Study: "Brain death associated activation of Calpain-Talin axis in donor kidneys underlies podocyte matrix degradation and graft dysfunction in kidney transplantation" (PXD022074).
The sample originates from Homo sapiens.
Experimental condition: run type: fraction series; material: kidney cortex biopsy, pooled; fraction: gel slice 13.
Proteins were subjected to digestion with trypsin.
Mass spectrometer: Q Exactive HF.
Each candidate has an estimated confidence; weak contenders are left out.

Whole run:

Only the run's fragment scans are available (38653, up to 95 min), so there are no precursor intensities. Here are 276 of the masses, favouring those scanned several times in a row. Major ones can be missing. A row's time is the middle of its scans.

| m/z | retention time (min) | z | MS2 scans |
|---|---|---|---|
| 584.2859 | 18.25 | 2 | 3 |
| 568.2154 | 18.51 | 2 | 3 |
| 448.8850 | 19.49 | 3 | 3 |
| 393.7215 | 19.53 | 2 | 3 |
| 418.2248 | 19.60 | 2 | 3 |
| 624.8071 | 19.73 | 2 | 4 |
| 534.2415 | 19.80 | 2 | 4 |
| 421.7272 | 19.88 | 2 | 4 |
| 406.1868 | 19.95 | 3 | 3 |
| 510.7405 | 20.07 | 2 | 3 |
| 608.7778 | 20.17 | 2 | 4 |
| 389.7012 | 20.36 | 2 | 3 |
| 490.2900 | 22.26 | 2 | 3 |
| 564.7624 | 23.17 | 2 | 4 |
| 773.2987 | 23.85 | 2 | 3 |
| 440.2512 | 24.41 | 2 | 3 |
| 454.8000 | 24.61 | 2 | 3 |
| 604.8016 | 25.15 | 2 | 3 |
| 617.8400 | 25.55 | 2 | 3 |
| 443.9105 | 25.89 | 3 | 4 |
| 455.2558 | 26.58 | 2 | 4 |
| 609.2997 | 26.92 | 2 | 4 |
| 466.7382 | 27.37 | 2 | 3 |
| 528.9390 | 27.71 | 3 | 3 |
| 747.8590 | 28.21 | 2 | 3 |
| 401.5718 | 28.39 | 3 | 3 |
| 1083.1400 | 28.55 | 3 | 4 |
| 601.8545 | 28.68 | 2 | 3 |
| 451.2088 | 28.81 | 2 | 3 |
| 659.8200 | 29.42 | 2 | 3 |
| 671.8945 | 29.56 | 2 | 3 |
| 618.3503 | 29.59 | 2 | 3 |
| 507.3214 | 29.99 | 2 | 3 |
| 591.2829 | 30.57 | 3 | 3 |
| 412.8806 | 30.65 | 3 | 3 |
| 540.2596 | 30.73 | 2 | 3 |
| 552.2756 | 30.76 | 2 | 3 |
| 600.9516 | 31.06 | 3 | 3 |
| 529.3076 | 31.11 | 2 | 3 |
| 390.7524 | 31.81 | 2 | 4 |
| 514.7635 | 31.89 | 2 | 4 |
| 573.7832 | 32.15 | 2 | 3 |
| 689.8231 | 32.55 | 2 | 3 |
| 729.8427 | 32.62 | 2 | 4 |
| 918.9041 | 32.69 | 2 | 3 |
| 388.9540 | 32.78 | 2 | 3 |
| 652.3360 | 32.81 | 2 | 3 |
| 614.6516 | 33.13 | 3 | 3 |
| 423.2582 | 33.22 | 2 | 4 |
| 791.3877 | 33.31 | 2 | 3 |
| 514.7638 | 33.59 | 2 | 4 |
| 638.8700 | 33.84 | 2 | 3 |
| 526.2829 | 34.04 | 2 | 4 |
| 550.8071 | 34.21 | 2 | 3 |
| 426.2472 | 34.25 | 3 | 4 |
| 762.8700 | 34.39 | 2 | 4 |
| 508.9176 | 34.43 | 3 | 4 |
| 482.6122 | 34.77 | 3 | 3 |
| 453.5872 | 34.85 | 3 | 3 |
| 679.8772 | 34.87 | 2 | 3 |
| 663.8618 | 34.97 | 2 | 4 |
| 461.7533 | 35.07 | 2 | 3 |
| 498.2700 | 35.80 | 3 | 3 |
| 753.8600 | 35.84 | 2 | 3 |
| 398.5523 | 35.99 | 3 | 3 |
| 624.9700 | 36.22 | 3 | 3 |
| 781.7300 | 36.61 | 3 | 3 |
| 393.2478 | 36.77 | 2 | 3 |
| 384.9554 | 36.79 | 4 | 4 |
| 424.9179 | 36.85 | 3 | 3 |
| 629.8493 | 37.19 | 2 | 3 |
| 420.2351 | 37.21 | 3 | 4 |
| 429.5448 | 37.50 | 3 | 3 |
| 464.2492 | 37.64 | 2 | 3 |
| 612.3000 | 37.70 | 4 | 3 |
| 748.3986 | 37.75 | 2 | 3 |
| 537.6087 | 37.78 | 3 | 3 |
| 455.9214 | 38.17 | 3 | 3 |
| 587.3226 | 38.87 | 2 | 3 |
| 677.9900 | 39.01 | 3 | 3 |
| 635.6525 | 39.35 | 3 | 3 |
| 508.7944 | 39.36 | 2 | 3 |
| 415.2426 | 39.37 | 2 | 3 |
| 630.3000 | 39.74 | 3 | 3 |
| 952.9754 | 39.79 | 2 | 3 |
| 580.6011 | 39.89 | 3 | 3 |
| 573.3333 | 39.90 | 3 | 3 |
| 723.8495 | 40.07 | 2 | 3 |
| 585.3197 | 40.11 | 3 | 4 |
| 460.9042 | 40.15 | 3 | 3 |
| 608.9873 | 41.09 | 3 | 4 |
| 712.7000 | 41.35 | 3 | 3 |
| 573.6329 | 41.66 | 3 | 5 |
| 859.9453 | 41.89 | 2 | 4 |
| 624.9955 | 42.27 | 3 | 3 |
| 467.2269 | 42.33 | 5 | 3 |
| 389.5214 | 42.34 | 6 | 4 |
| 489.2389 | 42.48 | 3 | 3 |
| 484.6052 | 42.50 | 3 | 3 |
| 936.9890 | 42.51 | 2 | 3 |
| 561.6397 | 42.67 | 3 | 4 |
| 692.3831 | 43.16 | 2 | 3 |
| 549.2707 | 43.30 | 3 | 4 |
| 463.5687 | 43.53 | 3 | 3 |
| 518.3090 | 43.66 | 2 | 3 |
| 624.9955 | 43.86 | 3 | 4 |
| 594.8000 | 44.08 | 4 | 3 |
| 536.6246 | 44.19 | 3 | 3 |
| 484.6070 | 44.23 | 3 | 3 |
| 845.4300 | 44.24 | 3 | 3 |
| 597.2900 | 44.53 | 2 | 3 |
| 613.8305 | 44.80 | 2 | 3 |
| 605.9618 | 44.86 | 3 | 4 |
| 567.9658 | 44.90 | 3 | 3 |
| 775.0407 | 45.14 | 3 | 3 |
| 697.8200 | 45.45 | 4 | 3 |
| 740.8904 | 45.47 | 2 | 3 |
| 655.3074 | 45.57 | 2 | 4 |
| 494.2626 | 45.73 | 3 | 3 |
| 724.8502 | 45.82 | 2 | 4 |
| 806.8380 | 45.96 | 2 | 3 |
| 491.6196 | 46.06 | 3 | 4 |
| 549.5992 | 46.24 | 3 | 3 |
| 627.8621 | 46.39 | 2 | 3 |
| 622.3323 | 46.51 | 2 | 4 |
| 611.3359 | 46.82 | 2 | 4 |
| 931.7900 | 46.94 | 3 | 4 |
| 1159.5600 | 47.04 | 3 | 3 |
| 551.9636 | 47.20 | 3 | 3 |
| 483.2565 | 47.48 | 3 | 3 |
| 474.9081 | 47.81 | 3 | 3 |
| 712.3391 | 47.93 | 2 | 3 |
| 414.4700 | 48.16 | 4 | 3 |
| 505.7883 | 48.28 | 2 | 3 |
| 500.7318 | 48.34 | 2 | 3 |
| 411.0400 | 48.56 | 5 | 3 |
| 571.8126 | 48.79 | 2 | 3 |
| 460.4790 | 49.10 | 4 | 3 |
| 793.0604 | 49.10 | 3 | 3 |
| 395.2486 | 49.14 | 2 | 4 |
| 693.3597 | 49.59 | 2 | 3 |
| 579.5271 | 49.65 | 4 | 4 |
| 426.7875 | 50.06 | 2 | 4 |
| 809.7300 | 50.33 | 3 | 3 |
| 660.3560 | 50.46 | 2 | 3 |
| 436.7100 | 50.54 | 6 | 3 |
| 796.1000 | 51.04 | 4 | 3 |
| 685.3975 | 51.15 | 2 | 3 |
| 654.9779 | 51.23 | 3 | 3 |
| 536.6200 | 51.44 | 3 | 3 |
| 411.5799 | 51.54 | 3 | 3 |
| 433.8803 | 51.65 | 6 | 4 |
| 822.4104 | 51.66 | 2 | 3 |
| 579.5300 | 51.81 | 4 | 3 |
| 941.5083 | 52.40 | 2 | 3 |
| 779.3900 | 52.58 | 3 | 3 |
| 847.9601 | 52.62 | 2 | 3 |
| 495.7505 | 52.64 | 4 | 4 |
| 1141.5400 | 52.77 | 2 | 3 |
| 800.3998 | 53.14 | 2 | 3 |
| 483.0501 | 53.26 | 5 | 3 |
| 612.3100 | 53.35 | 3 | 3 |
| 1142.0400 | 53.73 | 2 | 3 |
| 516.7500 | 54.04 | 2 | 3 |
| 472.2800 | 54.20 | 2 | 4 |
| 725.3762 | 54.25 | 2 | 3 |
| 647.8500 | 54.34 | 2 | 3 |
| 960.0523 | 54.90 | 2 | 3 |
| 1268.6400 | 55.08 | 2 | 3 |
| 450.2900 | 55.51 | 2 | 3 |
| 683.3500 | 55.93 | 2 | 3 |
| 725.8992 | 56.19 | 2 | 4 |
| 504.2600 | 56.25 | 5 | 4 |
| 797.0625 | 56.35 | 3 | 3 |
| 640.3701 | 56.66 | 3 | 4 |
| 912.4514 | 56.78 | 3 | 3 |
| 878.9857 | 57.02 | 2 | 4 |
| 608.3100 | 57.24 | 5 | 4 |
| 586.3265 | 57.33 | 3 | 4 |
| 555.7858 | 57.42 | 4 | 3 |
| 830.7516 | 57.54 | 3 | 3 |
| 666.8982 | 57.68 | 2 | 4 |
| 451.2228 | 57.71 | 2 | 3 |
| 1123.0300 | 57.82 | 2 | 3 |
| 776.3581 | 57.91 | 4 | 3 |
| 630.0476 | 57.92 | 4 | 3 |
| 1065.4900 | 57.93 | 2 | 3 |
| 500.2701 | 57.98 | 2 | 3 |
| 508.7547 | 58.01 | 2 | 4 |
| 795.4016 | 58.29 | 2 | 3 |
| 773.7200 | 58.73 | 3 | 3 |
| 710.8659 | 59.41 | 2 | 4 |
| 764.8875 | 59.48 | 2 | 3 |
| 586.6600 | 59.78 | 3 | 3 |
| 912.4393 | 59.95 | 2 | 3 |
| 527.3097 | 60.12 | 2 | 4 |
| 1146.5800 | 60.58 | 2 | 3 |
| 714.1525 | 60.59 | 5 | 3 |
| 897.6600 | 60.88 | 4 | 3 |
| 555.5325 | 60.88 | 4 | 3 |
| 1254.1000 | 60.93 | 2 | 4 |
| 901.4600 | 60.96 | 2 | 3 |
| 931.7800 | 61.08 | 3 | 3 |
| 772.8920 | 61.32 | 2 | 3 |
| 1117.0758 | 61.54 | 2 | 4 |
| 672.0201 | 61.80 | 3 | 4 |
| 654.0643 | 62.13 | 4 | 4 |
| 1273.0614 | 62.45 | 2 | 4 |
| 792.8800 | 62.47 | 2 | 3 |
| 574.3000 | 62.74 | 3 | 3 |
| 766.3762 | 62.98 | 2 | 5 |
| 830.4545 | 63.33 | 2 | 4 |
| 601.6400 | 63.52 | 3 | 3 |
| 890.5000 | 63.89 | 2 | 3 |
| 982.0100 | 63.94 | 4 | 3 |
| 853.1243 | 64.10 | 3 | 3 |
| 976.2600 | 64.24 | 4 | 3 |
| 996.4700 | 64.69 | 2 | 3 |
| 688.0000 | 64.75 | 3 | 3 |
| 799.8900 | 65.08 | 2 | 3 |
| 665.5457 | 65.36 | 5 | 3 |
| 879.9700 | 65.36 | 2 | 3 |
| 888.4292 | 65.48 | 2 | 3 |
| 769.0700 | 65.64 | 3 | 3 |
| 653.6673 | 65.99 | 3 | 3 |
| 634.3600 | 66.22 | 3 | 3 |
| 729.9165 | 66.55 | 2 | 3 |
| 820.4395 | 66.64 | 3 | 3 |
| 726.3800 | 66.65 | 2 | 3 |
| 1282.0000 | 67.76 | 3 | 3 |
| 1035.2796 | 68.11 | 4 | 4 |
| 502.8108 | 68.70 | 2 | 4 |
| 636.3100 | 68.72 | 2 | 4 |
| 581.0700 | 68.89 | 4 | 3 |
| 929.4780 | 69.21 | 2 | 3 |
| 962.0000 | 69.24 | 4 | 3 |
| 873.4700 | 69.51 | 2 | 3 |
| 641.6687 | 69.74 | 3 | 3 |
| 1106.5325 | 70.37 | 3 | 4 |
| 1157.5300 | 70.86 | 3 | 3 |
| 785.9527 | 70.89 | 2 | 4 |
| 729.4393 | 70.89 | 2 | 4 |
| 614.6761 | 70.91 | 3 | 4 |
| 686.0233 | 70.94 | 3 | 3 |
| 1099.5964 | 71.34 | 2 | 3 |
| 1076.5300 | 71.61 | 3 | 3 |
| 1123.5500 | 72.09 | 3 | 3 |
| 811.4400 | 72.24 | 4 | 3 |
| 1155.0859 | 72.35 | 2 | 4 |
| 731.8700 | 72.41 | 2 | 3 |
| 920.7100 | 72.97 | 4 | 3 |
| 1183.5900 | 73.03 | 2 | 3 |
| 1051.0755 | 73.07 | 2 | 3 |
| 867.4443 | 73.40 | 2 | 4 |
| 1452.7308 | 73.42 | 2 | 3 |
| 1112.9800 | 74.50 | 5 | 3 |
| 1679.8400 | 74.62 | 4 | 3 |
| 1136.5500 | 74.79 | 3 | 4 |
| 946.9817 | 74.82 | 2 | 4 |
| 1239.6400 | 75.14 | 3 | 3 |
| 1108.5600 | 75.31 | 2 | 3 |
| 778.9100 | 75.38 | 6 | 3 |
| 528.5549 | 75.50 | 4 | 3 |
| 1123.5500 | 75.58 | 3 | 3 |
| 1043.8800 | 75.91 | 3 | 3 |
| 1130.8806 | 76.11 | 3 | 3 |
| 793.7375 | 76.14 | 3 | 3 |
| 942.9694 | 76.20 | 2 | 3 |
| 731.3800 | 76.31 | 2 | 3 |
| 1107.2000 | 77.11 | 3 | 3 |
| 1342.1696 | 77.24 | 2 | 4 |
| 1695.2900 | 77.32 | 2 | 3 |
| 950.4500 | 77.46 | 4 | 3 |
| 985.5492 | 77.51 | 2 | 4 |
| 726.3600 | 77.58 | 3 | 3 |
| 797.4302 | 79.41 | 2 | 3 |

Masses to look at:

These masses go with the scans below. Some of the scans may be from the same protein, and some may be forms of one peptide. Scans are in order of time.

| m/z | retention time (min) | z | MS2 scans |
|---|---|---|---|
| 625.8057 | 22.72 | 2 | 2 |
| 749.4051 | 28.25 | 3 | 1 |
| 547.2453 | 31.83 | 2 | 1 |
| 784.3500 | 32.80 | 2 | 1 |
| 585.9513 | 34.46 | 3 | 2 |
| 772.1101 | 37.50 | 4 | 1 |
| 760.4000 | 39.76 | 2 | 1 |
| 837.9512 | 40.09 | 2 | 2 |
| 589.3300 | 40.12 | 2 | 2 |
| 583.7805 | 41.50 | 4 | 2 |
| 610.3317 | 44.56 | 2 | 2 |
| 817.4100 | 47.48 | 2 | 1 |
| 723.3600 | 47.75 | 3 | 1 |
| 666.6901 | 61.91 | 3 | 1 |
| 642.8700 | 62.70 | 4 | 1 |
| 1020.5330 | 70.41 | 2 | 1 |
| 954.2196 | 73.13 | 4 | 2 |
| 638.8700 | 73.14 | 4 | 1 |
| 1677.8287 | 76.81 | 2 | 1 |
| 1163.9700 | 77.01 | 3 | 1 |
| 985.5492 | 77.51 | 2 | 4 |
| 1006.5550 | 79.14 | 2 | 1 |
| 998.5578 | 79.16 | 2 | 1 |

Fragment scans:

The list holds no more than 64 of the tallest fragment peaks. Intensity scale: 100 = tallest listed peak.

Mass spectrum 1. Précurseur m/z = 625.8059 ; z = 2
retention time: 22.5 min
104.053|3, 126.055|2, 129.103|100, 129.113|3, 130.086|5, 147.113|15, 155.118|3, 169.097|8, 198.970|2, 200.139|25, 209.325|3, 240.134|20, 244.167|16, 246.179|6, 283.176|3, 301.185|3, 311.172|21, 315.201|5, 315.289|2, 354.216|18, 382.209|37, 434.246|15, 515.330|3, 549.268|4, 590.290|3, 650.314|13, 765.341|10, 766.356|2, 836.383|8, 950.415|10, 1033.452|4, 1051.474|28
Assignments:
104.05 immonium M
129.10 y1-H2O
130.09 y1-NH3
147.11 y1
200.14 b2
246.18 y2
283.18 b3-H2O
301.19 b3
434.25 y4
549.27 y5
590.29 y11++
650.31 y6
765.34 y7
836.38 y8
950.42 y9
1033.45 y10-H2O
1051.47 y10
Suggested sequence: AKTNADTDGMVK (0.99)

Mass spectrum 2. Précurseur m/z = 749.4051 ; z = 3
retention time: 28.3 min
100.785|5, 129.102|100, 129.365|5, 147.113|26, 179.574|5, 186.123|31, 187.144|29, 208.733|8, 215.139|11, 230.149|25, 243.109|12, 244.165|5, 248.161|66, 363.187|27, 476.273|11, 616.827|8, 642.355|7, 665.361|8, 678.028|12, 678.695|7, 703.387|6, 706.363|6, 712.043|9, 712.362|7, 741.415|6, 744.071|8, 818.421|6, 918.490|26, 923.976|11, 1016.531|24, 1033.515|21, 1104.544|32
Assignments:
129.10 y1-H2O
147.11 y1
186.12 int. GK
187.14 a2
215.14 b2
230.15 y2-H2O
243.11 int. NQ
244.17 a3
248.16 y2
363.19 y3
476.27 y4
616.83 y12++
642.36 b6
678.03 y20+++
741.42 b7
918.49 y9
923.98 y18++
1016.53 y20++
1033.52 y10
1104.54 y11
Suggested sequence: ITGKNQVTATKADGGTQVIDTK (0.99)

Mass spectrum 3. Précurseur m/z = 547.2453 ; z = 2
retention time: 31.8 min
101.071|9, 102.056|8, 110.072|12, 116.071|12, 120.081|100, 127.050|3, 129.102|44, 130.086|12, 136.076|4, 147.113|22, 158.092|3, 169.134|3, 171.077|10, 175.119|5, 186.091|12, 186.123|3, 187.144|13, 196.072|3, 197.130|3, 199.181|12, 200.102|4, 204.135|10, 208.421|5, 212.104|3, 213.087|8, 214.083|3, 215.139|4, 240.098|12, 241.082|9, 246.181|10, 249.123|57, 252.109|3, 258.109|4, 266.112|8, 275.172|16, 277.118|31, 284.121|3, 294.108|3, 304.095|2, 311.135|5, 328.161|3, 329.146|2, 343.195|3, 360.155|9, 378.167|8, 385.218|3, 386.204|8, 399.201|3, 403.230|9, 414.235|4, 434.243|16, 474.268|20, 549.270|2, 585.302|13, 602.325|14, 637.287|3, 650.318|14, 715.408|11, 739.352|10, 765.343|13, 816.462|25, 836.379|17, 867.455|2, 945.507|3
Compared with scan 1, this peptide measures about 157.12 Da lighter. Shared peaks include scan 1's y1, y2, y4, y5, y6, y7 and y8.
Assignments:
116.07 a1
129.10 y1-H2O
130.09 y1-NH3
147.11 y1
240.10 b2-H2O
241.08 b2-NH3
246.18 y2
258.11 b2
304.10 int. DGM
311.14 b3-H2O
329.15 b3
434.24 y4
549.27 y5
650.32 y6
765.34 y7
836.38 y8
Suggested sequence: [+42.0106]-TNADTDGMVK (0.80) or anything else (0.20)

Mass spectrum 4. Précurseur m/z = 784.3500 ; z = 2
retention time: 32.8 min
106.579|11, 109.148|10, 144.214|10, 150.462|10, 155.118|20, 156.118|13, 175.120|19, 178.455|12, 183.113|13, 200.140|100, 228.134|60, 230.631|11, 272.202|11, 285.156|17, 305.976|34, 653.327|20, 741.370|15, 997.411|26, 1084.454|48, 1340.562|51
Assignments:
175.12 y1
200.14 a2
228.13 b2
285.16 b3
653.33 y5
997.41 y8
1084.45 y9
1340.56 y12
Suggested sequence: NIGAQSNDDSEYVR (0.90)

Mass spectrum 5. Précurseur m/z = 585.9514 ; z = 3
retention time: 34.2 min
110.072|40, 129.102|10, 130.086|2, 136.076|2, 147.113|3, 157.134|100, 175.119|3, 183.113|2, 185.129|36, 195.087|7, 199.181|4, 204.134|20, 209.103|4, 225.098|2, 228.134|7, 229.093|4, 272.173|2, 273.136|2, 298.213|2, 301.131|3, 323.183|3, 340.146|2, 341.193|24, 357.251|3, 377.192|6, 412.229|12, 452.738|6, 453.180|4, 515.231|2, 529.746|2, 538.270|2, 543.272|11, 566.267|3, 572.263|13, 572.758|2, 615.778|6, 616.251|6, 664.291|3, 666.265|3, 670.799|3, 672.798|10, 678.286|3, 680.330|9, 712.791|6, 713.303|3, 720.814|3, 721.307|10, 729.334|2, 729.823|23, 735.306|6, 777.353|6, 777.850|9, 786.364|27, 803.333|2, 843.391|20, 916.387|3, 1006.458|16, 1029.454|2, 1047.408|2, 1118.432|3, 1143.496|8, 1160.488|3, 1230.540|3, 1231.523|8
Assignments:
110.07 immonium H
129.10 y1-H2O
130.09 y1-NH3
136.08 immonium Y
147.11 y1
157.13 a2
185.13 b2
195.09 int. HG
204.13 y2
209.10 int. AH
225.10 int. SH
228.13 int. LN
229.09 int. NN
273.14 int. HY-CO
298.21 b3
301.13 int. HY
323.18 y3-H2O
340.15 int. HMA
341.19 y3
412.23 y4
543.27 y5
572.26 y9++
615.78 y10++
664.29 b11-NH3++
672.80 y11++
680.33 y6
720.81 y12-H2O++
721.31 y12-NH3++
729.82 y12++
777.35 y13-H2O++
777.85 y13-NH3++
786.36 y13++
843.39 y7
1006.46 y8
1230.54 y10
Suggested sequence: ALLNNSHYYHMAHGK (0.99)

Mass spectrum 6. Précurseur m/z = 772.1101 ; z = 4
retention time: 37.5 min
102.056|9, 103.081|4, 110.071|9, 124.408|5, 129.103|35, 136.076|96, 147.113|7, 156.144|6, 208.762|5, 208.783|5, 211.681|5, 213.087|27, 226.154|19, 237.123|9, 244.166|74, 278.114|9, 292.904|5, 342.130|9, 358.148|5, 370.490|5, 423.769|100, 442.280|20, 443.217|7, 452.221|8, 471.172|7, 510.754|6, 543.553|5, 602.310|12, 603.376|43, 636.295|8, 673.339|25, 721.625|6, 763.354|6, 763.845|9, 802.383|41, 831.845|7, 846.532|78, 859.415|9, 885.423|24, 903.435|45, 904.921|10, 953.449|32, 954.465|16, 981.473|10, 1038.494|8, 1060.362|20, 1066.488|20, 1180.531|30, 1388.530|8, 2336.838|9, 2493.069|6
Assignments:
102.06 immonium E
110.07 immonium H
129.10 y1-H2O
136.08 immonium Y
147.11 y1
213.09 int. PD
226.15 y2-H2O
244.17 y2
278.11 int. YN
342.13 int. PDE
423.77 y7++
442.28 b4
443.22 b8-H2O++
452.22 b8++
471.17 int. PDEE
602.31 b5
603.38 int. PRVIH
673.34 b6
802.38 b7
846.53 y7
885.42 b8-H2O
903.44 b8
904.92 y15++
953.45 y16++
1066.49 b9
1180.53 b10
2493.07 b21
Suggested sequence: RVSVC[+57.0215]AETYNPDEEEEDTDPRVIHPK (0.90)

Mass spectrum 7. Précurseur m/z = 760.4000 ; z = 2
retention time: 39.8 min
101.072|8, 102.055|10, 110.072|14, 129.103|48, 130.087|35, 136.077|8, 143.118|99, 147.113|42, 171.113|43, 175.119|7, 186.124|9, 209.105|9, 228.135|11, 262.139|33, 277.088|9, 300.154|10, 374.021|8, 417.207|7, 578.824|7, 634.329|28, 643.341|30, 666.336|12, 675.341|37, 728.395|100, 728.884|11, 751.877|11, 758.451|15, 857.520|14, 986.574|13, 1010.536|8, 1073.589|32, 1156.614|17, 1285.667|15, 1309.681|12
Assignments:
102.06 immonium E
129.10 y1-H2O
130.09 y1-NH3
143.12 a2
147.11 y1
171.11 b2
228.14 int. LN
262.14 y2
277.09 int. EM[+15.9949]
300.15 b3
643.34 y11-CH4SO++
666.34 y11-H2O++
675.34 y11++
728.40 prec-CH4SO++
751.88 prec-NH3++
758.45 y6
857.52 y7
986.57 y8
1073.59 y9
1285.67 y11-CH4SO
1309.68 b12-CH4SO
Suggested sequence: GIEM[+15.9949]SEVRLNLDK (0.90)

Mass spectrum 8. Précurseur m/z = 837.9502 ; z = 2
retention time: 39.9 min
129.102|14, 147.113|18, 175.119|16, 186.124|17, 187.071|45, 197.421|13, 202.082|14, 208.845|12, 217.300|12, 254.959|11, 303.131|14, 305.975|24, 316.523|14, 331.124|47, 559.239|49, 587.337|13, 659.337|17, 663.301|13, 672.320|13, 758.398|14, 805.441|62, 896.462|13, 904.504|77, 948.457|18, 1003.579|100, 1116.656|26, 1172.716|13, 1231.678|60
Assignments:
129.10 y1-H2O
147.11 y1
187.07 int. GE
202.08 b3
303.13 a4
331.12 b4
559.24 b6
672.32 b7
805.44 y7
904.50 y8
1003.58 y9
1116.66 y10
1231.68 y11
Suggested sequence: SGGELDIVVTSNKEVK (0.99)

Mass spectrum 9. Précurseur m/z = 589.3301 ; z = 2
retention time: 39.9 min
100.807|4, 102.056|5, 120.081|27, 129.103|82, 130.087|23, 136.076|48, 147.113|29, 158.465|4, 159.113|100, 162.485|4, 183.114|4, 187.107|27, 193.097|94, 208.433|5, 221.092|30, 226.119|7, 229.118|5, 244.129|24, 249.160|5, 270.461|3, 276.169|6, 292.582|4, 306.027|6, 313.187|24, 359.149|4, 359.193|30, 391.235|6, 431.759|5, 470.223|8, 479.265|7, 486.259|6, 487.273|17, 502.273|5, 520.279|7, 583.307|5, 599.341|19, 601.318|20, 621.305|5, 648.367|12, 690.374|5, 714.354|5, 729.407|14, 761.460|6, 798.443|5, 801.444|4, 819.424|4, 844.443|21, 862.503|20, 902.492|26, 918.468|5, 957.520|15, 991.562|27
Assignments:
102.06 immonium E
129.10 y1-H2O
130.09 y1-NH3
147.11 y1
159.11 a2
187.11 b2
391.24 y3
431.76 y7++
487.27 y8-H2O++
502.27 y4-H2O
520.28 y4
648.37 y5
761.46 y6
862.50 y7
918.47 b8
991.56 y8
Suggested sequence: SVETLKEMIK (0.99)

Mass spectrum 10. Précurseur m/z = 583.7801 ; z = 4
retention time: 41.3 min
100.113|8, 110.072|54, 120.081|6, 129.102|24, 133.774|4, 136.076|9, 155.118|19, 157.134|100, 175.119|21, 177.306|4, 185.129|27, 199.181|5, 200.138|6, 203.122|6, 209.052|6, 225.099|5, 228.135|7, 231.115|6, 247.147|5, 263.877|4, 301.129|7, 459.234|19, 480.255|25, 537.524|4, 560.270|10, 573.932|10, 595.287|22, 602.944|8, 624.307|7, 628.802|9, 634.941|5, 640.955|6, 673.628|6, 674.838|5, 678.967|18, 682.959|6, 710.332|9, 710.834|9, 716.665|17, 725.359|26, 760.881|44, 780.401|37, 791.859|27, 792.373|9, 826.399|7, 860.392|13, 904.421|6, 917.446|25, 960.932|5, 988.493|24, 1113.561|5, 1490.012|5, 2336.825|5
Relative to scan 5, the neutral mass is about 576.26 Da heavier. Recurring here: scan 5's b2. Moved by the same mass, divided by the ion's charge: scan 5's y2 to 780.40 (y7 here), y3 to 917.45 (y8 here), y4 to 988.49 (y9 here), y9++ to 860.39 (y14++ here), y11++ to 960.93 (y16++ here).
Assignments:
110.07 immonium H
120.08 immonium F
136.08 immonium Y
157.13 a2
175.12 y1
185.13 b2
200.14 int. LN-CO
225.10 int. SH
228.14 int. LN
301.13 int. HY
459.23 y8++
480.26 y4
560.27 y10++
573.93 y14+++
595.29 y5
602.94 y15+++
628.80 y11++
640.96 y16+++
678.97 y17+++
710.33 y12++
710.83 y12++ isotope
716.67 y18+++
780.40 y7
791.86 y13++
860.39 y14++
917.45 y8
960.93 y16++
988.49 y9
Suggested sequence: ALLNNSHYYHMAHGKDFASR (0.99)

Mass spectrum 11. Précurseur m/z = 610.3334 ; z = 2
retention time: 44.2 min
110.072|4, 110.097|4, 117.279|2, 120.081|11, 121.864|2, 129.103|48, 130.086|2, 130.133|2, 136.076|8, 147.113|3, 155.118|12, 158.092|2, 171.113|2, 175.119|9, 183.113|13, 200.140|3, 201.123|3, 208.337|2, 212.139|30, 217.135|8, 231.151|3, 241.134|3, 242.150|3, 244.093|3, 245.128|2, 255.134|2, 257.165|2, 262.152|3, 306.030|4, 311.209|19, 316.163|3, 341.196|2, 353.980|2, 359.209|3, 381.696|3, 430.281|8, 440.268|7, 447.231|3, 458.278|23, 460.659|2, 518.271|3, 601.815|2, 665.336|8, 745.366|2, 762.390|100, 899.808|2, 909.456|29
Assignments:
120.08 immonium F
155.12 a2
158.09 y1-NH3
175.12 y1
183.11 b2
245.13 y2-NH3
262.15 y2
311.21 b3
316.16 int. PFA
381.70 y7++
430.28 a4
440.27 b4-H2O
447.23 y4
458.28 b4
518.27 y5
601.82 prec-NH3++
665.34 y6
745.37 y7-NH3
762.39 y7
909.46 y8
Suggested sequence: [+26.0157]-VGKFPFAANSR (0.90)

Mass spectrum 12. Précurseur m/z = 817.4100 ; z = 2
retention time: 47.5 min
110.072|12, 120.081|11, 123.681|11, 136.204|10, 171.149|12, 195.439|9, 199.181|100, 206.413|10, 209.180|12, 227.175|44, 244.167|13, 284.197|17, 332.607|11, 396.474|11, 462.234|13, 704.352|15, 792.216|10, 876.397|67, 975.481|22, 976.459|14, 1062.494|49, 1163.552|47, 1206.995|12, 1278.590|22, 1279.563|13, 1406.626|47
Assignments: no ion series assigned
Suggested sequence: no peptide assigned

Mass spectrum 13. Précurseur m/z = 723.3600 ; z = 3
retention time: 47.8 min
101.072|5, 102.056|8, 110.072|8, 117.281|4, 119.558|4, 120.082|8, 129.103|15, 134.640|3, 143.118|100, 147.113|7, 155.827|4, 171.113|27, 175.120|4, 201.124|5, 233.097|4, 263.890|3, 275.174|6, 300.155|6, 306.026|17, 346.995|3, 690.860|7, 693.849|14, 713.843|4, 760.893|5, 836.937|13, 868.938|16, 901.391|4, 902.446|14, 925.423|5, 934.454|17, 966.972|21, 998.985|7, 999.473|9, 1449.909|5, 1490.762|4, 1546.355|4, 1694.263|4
Assignments:
101.07 immonium Q
102.06 immonium E
129.10 y1-H2O
143.12 a2
147.11 y1
171.11 b2
275.17 y2
300.16 b3
760.89 y12++
836.94 y14-CH4SO++
868.94 y14++
902.45 b8
925.42 y7
934.45 y15++
998.99 y16++
Suggested sequence: GIEMSEVRLNLDKM[+15.9949]MEQK at M+1 (0.45) or GIEMSEVRLNLDKMM[+15.9949]EQK at M+1 (0.40)
The site of the modification is ambiguous.

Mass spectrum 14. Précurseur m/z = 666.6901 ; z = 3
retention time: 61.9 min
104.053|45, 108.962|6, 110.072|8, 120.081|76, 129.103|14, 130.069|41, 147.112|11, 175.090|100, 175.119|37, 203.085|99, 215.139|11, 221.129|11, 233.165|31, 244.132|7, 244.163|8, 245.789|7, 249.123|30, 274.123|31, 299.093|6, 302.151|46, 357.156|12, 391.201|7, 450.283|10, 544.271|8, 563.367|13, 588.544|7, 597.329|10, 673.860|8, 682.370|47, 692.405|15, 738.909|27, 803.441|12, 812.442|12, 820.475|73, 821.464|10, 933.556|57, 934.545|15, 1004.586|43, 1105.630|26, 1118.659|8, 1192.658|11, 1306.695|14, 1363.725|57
Assignments:
104.05 immonium M
120.08 immonium F
175.09 a2
175.12 y1
203.09 b2
221.13 int. TF-CO
249.12 int. TF
274.12 b3
357.16 b4-H2O
450.28 y3
563.37 y4
673.86 y12-NH3++
682.37 y12++
692.41 y5
738.91 y13++
803.44 y6-NH3
812.44 y14++
820.48 y6
933.56 y7
1004.59 y8
1105.63 y9
1192.66 y10
1306.70 y11
1363.73 y12
Suggested sequence: MAATFIGNSTAIQELFKR (0.99)

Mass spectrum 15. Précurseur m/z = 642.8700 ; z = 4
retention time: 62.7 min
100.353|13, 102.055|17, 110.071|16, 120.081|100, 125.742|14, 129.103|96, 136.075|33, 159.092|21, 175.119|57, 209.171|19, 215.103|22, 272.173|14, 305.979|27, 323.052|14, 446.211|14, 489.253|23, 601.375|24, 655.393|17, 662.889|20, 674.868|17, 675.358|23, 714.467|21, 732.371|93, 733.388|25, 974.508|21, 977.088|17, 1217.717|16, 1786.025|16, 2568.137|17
Assignments:
102.06 immonium E
159.09 immonium W
175.12 y1
489.25 y3
662.89 b13++
675.36 y5
732.37 y6
974.51 y8
Suggested sequence: KVPEKM[+15.9949]VVIGAGVIGVELGSVWQR at M+1 (0.90)

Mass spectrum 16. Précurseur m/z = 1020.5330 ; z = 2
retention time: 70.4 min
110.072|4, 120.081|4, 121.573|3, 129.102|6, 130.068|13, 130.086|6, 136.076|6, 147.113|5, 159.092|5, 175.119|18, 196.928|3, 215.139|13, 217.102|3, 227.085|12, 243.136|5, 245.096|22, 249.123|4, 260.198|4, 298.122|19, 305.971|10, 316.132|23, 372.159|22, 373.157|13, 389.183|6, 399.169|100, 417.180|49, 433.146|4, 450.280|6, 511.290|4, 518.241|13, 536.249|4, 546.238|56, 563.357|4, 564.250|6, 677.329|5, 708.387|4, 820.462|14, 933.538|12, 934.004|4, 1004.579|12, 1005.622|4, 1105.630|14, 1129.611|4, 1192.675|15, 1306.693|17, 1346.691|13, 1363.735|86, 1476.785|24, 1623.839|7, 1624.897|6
Compared with scan 14, this peptide measures about 42.00 Da heavier. The peaks in common include scan 14's y4, y6, y7, y8, y9, y10, y11 and y12. Moved by the same mass: that scan's b3 to 316.13.
Assignments:
120.08 immonium F
175.12 y1
217.10 a2
227.09 b2-H2O
245.10 b2
249.12 int. TF
298.12 b3-H2O
316.13 b3
389.18 a4
399.17 b4-H2O
417.18 b4
450.28 y3
536.25 a5
546.24 b5-H2O
563.36 y4
564.25 b5
677.33 b6
820.46 y6
933.54 y7
934.00 y17++
1004.58 y8
1105.63 y9
1192.68 y10
1306.69 y11
1346.69 y12-NH3
1363.74 y12
Suggested sequence: [+42.0106]-MAATFIGNSTAIQELFKR (0.90)

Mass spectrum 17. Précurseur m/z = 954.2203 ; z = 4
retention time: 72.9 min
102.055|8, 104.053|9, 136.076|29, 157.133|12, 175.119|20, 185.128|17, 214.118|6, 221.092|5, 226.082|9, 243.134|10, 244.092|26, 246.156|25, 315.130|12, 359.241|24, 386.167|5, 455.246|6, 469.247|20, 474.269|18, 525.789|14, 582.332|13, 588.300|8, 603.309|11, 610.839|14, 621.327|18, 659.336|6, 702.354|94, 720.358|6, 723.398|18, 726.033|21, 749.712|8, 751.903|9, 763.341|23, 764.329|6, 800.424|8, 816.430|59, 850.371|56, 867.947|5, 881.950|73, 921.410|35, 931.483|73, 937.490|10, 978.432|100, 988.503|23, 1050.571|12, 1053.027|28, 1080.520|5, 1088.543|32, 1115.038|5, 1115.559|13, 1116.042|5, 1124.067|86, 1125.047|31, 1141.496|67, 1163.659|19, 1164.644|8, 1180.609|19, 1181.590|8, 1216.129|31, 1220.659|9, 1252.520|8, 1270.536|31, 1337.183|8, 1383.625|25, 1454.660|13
Assignments:
102.06 immonium E
104.05 immonium M
136.08 immonium Y
157.13 int. AL-CO
175.12 y1
185.13 int. AL
214.12 int. VN
221.09 int. YG
226.08 int. NE-H2O
243.13 int. LE
244.09 int. NE
246.16 y2
315.13 int. NEA
359.24 y3
386.17 int. NEAA
469.25 b9++
474.27 y4
525.79 b10++
582.33 b11++
588.30 b18+++
603.31 y5
610.84 b12++
621.33 b19+++
659.34 b20+++
702.35 b21+++
723.40 b15++
726.03 b22+++
749.71 b23+++
751.90 b16++
763.34 y6
800.42 b8
816.43 b17++
850.37 y7
881.95 b18++
921.41 y8
931.48 b19++
937.49 b9
978.43 y9
988.50 b20++
1050.57 b10
1053.03 b21++
1088.54 b22++
1115.56 b23-NH3++
1124.07 b23++
1141.50 y10
1163.66 b11
1180.61 b24++
1216.13 b25++
1252.52 y11-H2O
1270.54 y11
1337.18 b27++
1383.63 y12
1454.66 y13
Suggested sequence: STDRVLGAHILGPGAGEMVNEAALALEYGASC[+57.0215]EDIAR (0.99)

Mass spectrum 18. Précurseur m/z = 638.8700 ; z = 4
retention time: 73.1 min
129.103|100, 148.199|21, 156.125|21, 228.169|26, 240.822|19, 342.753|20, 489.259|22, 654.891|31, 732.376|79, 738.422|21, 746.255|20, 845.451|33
Assignments:
228.17 b2
489.26 y3
654.89 b13++
732.38 y6
845.45 y7
Suggested sequence: KVPEKMVVIGAGVIGVELGSVWQR at M+1 (0.60) or anything else (0.40)

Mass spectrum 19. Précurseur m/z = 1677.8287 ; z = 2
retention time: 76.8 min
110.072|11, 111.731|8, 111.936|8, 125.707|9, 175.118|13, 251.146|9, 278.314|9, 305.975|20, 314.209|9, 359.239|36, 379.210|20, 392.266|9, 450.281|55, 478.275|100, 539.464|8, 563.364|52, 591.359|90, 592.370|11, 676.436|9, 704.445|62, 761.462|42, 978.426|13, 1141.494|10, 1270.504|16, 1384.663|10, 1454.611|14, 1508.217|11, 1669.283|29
Compared with scan 17, this peptide measures about 459.21 Da lighter. Shared peaks include that scan's y1, y3, y9 and y10. Moved by the same mass: that scan's b9 to 478.28 (b5 here), b10 to 591.36 (b6 here), b11 to 704.45 (b7 here).
Assignments:
110.07 immonium H
175.12 y1
359.24 y3
379.21 int. LGAH
450.28 a5
478.28 b5
563.36 a6
591.36 b6
704.45 b7
761.46 b8
978.43 y9
1141.49 y10
Suggested sequence: VLGAHILGPGAGEMVNEAALALEYGASC[+57.0215]EDIAR (0.90)

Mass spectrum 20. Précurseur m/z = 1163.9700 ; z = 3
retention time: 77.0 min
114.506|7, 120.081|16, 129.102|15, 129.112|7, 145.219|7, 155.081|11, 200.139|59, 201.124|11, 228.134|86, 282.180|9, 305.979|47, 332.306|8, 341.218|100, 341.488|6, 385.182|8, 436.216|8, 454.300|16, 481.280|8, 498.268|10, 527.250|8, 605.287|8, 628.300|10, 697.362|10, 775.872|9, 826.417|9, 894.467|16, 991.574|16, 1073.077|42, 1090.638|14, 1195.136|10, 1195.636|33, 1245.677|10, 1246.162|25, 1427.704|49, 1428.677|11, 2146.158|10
Assignments:
120.08 immonium F
129.10 y1-H2O
155.08 int. PG
200.14 a2
201.12 int. VT
228.13 b2
341.22 b3
454.30 b4
991.57 y10
1073.08 y21++
1090.64 y11
1195.14 y23++
1195.64 y23++ isotope
1245.68 y24++
Suggested sequence: NILIATGSEVTPFPGITIDEDTIVSSTGALSLKK at M+2 (0.60) or anything else (0.40)

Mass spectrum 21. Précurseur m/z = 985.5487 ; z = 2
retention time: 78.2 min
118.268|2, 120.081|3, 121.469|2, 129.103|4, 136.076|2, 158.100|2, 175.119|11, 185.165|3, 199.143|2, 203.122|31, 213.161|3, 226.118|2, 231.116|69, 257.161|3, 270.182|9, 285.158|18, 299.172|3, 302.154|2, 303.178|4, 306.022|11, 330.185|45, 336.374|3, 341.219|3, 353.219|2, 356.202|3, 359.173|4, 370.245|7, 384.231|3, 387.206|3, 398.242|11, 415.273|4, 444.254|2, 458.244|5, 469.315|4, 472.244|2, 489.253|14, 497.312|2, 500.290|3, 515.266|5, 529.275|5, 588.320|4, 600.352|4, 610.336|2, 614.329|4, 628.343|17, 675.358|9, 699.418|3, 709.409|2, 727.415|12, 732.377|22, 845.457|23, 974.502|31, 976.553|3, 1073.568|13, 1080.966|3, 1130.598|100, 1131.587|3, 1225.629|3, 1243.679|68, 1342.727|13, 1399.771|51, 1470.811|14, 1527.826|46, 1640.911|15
Assignments:
175.12 y1
185.17 int. VI-CO
199.14 int. VV
203.12 a2
213.16 int. VI
231.12 b2
270.18 int. VIG
285.16 int. GAGV
299.17 int. IGAG
303.18 y2
330.19 b3
341.22 int. VIGA
489.25 y3
500.29 b5
588.32 y4
600.35 a7
610.34 b7-H2O
628.34 b7
675.36 y5
699.42 a8
709.41 b8-H2O
727.42 b8
732.38 y6
845.46 y7
974.50 y8
976.55 prec-H2O++
1073.57 y9
1130.60 y10
1243.68 y11
1342.73 y12
1399.77 y13
1470.81 y14
1527.83 y15
1640.91 y16
Suggested sequence: MVVIGAGVIGVELGSVWQR (0.99)

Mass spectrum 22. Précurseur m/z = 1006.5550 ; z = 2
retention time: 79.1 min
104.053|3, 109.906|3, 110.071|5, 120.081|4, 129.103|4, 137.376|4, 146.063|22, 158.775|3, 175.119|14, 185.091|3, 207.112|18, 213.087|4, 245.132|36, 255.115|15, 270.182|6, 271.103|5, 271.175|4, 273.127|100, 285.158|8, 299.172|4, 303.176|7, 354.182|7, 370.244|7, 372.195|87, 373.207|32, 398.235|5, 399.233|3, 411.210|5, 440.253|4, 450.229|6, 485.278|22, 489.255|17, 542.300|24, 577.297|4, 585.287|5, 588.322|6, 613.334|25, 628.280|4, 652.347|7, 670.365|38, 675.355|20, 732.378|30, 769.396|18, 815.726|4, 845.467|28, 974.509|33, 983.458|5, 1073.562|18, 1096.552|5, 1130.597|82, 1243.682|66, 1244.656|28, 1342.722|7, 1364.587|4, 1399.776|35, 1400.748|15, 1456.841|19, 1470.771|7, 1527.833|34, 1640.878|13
Compared with scan 21, the neutral mass is about 42.01 Da heavier. Shared peaks include scan 21's y7, y8, y9, y10, y11, y12, y13 and y15. Moved by the same mass: that scan's b2 to 273.13, b3 to 372.20, b5 to 542.30, b7 to 670.37.
Assignments:
104.05 immonium M
146.06 a1
175.12 y1
245.13 a2
255.12 b2-H2O
270.18 int. VIG
273.13 b2
299.17 int. IGAG
303.18 y2
354.18 b3-H2O
372.20 b3
485.28 b4
489.26 y3
542.30 b5
588.32 y4
613.33 b6
652.35 b7-H2O
670.37 b7
675.36 y5
732.38 y6
845.47 y7
974.51 y8
1073.56 y9
1130.60 y10
1243.68 y11
1342.72 y12
1399.78 y13
1527.83 y15
Suggested sequence: [+26.0157]-M[+15.9949]VVIGAGVIGVELGSVWQR (0.90)

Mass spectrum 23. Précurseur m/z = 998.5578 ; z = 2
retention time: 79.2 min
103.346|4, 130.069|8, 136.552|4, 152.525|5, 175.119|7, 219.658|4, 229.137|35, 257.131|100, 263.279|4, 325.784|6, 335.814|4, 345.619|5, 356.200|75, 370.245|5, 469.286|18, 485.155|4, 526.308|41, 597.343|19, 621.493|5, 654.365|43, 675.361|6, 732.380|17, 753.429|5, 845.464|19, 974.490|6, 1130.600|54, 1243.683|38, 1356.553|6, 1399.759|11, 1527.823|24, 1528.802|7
Compared with scan 22, this peptide measures about 15.99 Da lighter. Shared peaks include scan 22's y1, y5, y6, y7, y10, y11, y13 and y15. Moved by the same mass: scan 22's b2 to 257.13, b3 to 356.20, b4 to 469.29, b5 to 526.31, b6 to 597.34.
Assignments:
130.07 a1
175.12 y1
229.14 a2
257.13 b2
356.20 b3
469.29 b4
526.31 b5
597.34 b6
654.37 b7
675.36 y5
732.38 y6
753.43 b8
845.46 y7
1130.60 y10
1243.68 y11
1399.76 y13
1527.82 y15
Suggested sequence: [+26.0157]-MVVIGAGVIGVELGSVWQR (0.90)

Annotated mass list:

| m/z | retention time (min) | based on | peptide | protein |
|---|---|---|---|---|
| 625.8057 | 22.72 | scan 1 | AKTNADTDGMVK | DLD |
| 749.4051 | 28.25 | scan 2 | ITGKNQVTATKADGGTQVIDTK | DLD |
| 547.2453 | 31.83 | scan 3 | [+42.0106]-TNADTDGMVK (uncertain) | DLD, if the peptide is right |
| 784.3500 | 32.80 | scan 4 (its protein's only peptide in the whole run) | NIGAQSNDDSEYVR | CYP4V2 (rests on one peptide) |
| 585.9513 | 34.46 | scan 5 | ALLNNSHYYHMAHGK | DLD |
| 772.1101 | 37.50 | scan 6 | RVSVC[+57.0215]AETYNPDEEEEDTDPRVIHPK | PRKAR2A |
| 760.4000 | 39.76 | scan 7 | GIEM[+15.9949]SEVRLNLDK | DLD |
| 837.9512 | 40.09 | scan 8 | SGGELDIVVTSNKEVK | PRRC1 |
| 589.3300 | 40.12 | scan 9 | SVETLKEMIK | PKM |
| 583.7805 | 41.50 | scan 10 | ALLNNSHYYHMAHGKDFASR | DLD |
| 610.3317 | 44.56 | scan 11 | [+26.0157]-VGKFPFAANSR | DLD |
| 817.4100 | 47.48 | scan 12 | unknown | - |
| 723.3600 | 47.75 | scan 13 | GIEMSEVRLNLDKM[+15.9949]MEQK at M+1 (site uncertain) | DLD |
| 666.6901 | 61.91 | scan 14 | MAATFIGNSTAIQELFKR | TUBB4A |
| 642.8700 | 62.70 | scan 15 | KVPEKM[+15.9949]VVIGAGVIGVELGSVWQR at M+1 | DLD |
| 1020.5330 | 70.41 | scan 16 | [+42.0106]-MAATFIGNSTAIQELFKR | TUBB4A |
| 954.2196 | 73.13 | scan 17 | STDRVLGAHILGPGAGEMVNEAALALEYGASC[+57.0215]EDIAR | DLD |
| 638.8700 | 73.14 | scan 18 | KVPEKMVVIGAGVIGVELGSVWQR at M+1 (uncertain) | DLD, if the peptide is right |
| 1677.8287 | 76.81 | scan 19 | VLGAHILGPGAGEMVNEAALALEYGASC[+57.0215]EDIAR | DLD |
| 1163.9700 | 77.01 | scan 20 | NILIATGSEVTPFPGITIDEDTIVSSTGALSLKK at M+2 (uncertain) | DLD, if the peptide is right |
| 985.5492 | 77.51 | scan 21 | MVVIGAGVIGVELGSVWQR | DLD |
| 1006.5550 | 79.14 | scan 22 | [+26.0157]-M[+15.9949]VVIGAGVIGVELGSVWQR | DLD |
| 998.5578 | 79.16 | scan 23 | [+26.0157]-MVVIGAGVIGVELGSVWQR | DLD |

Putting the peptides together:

- Scans 1, 2, 5, 7, 10, 11, 13, 15, 17, 19, 21, 22 and 23: 11 peptides of Dihydrolipoyl dehydrogenase, mitochondrial (DLD, P09622). These scans cover residues 90-127, 156-177, 211-234, 418-440 and 446-482 of its 509 residues. Scans 3, 18 and 20 may belong here too.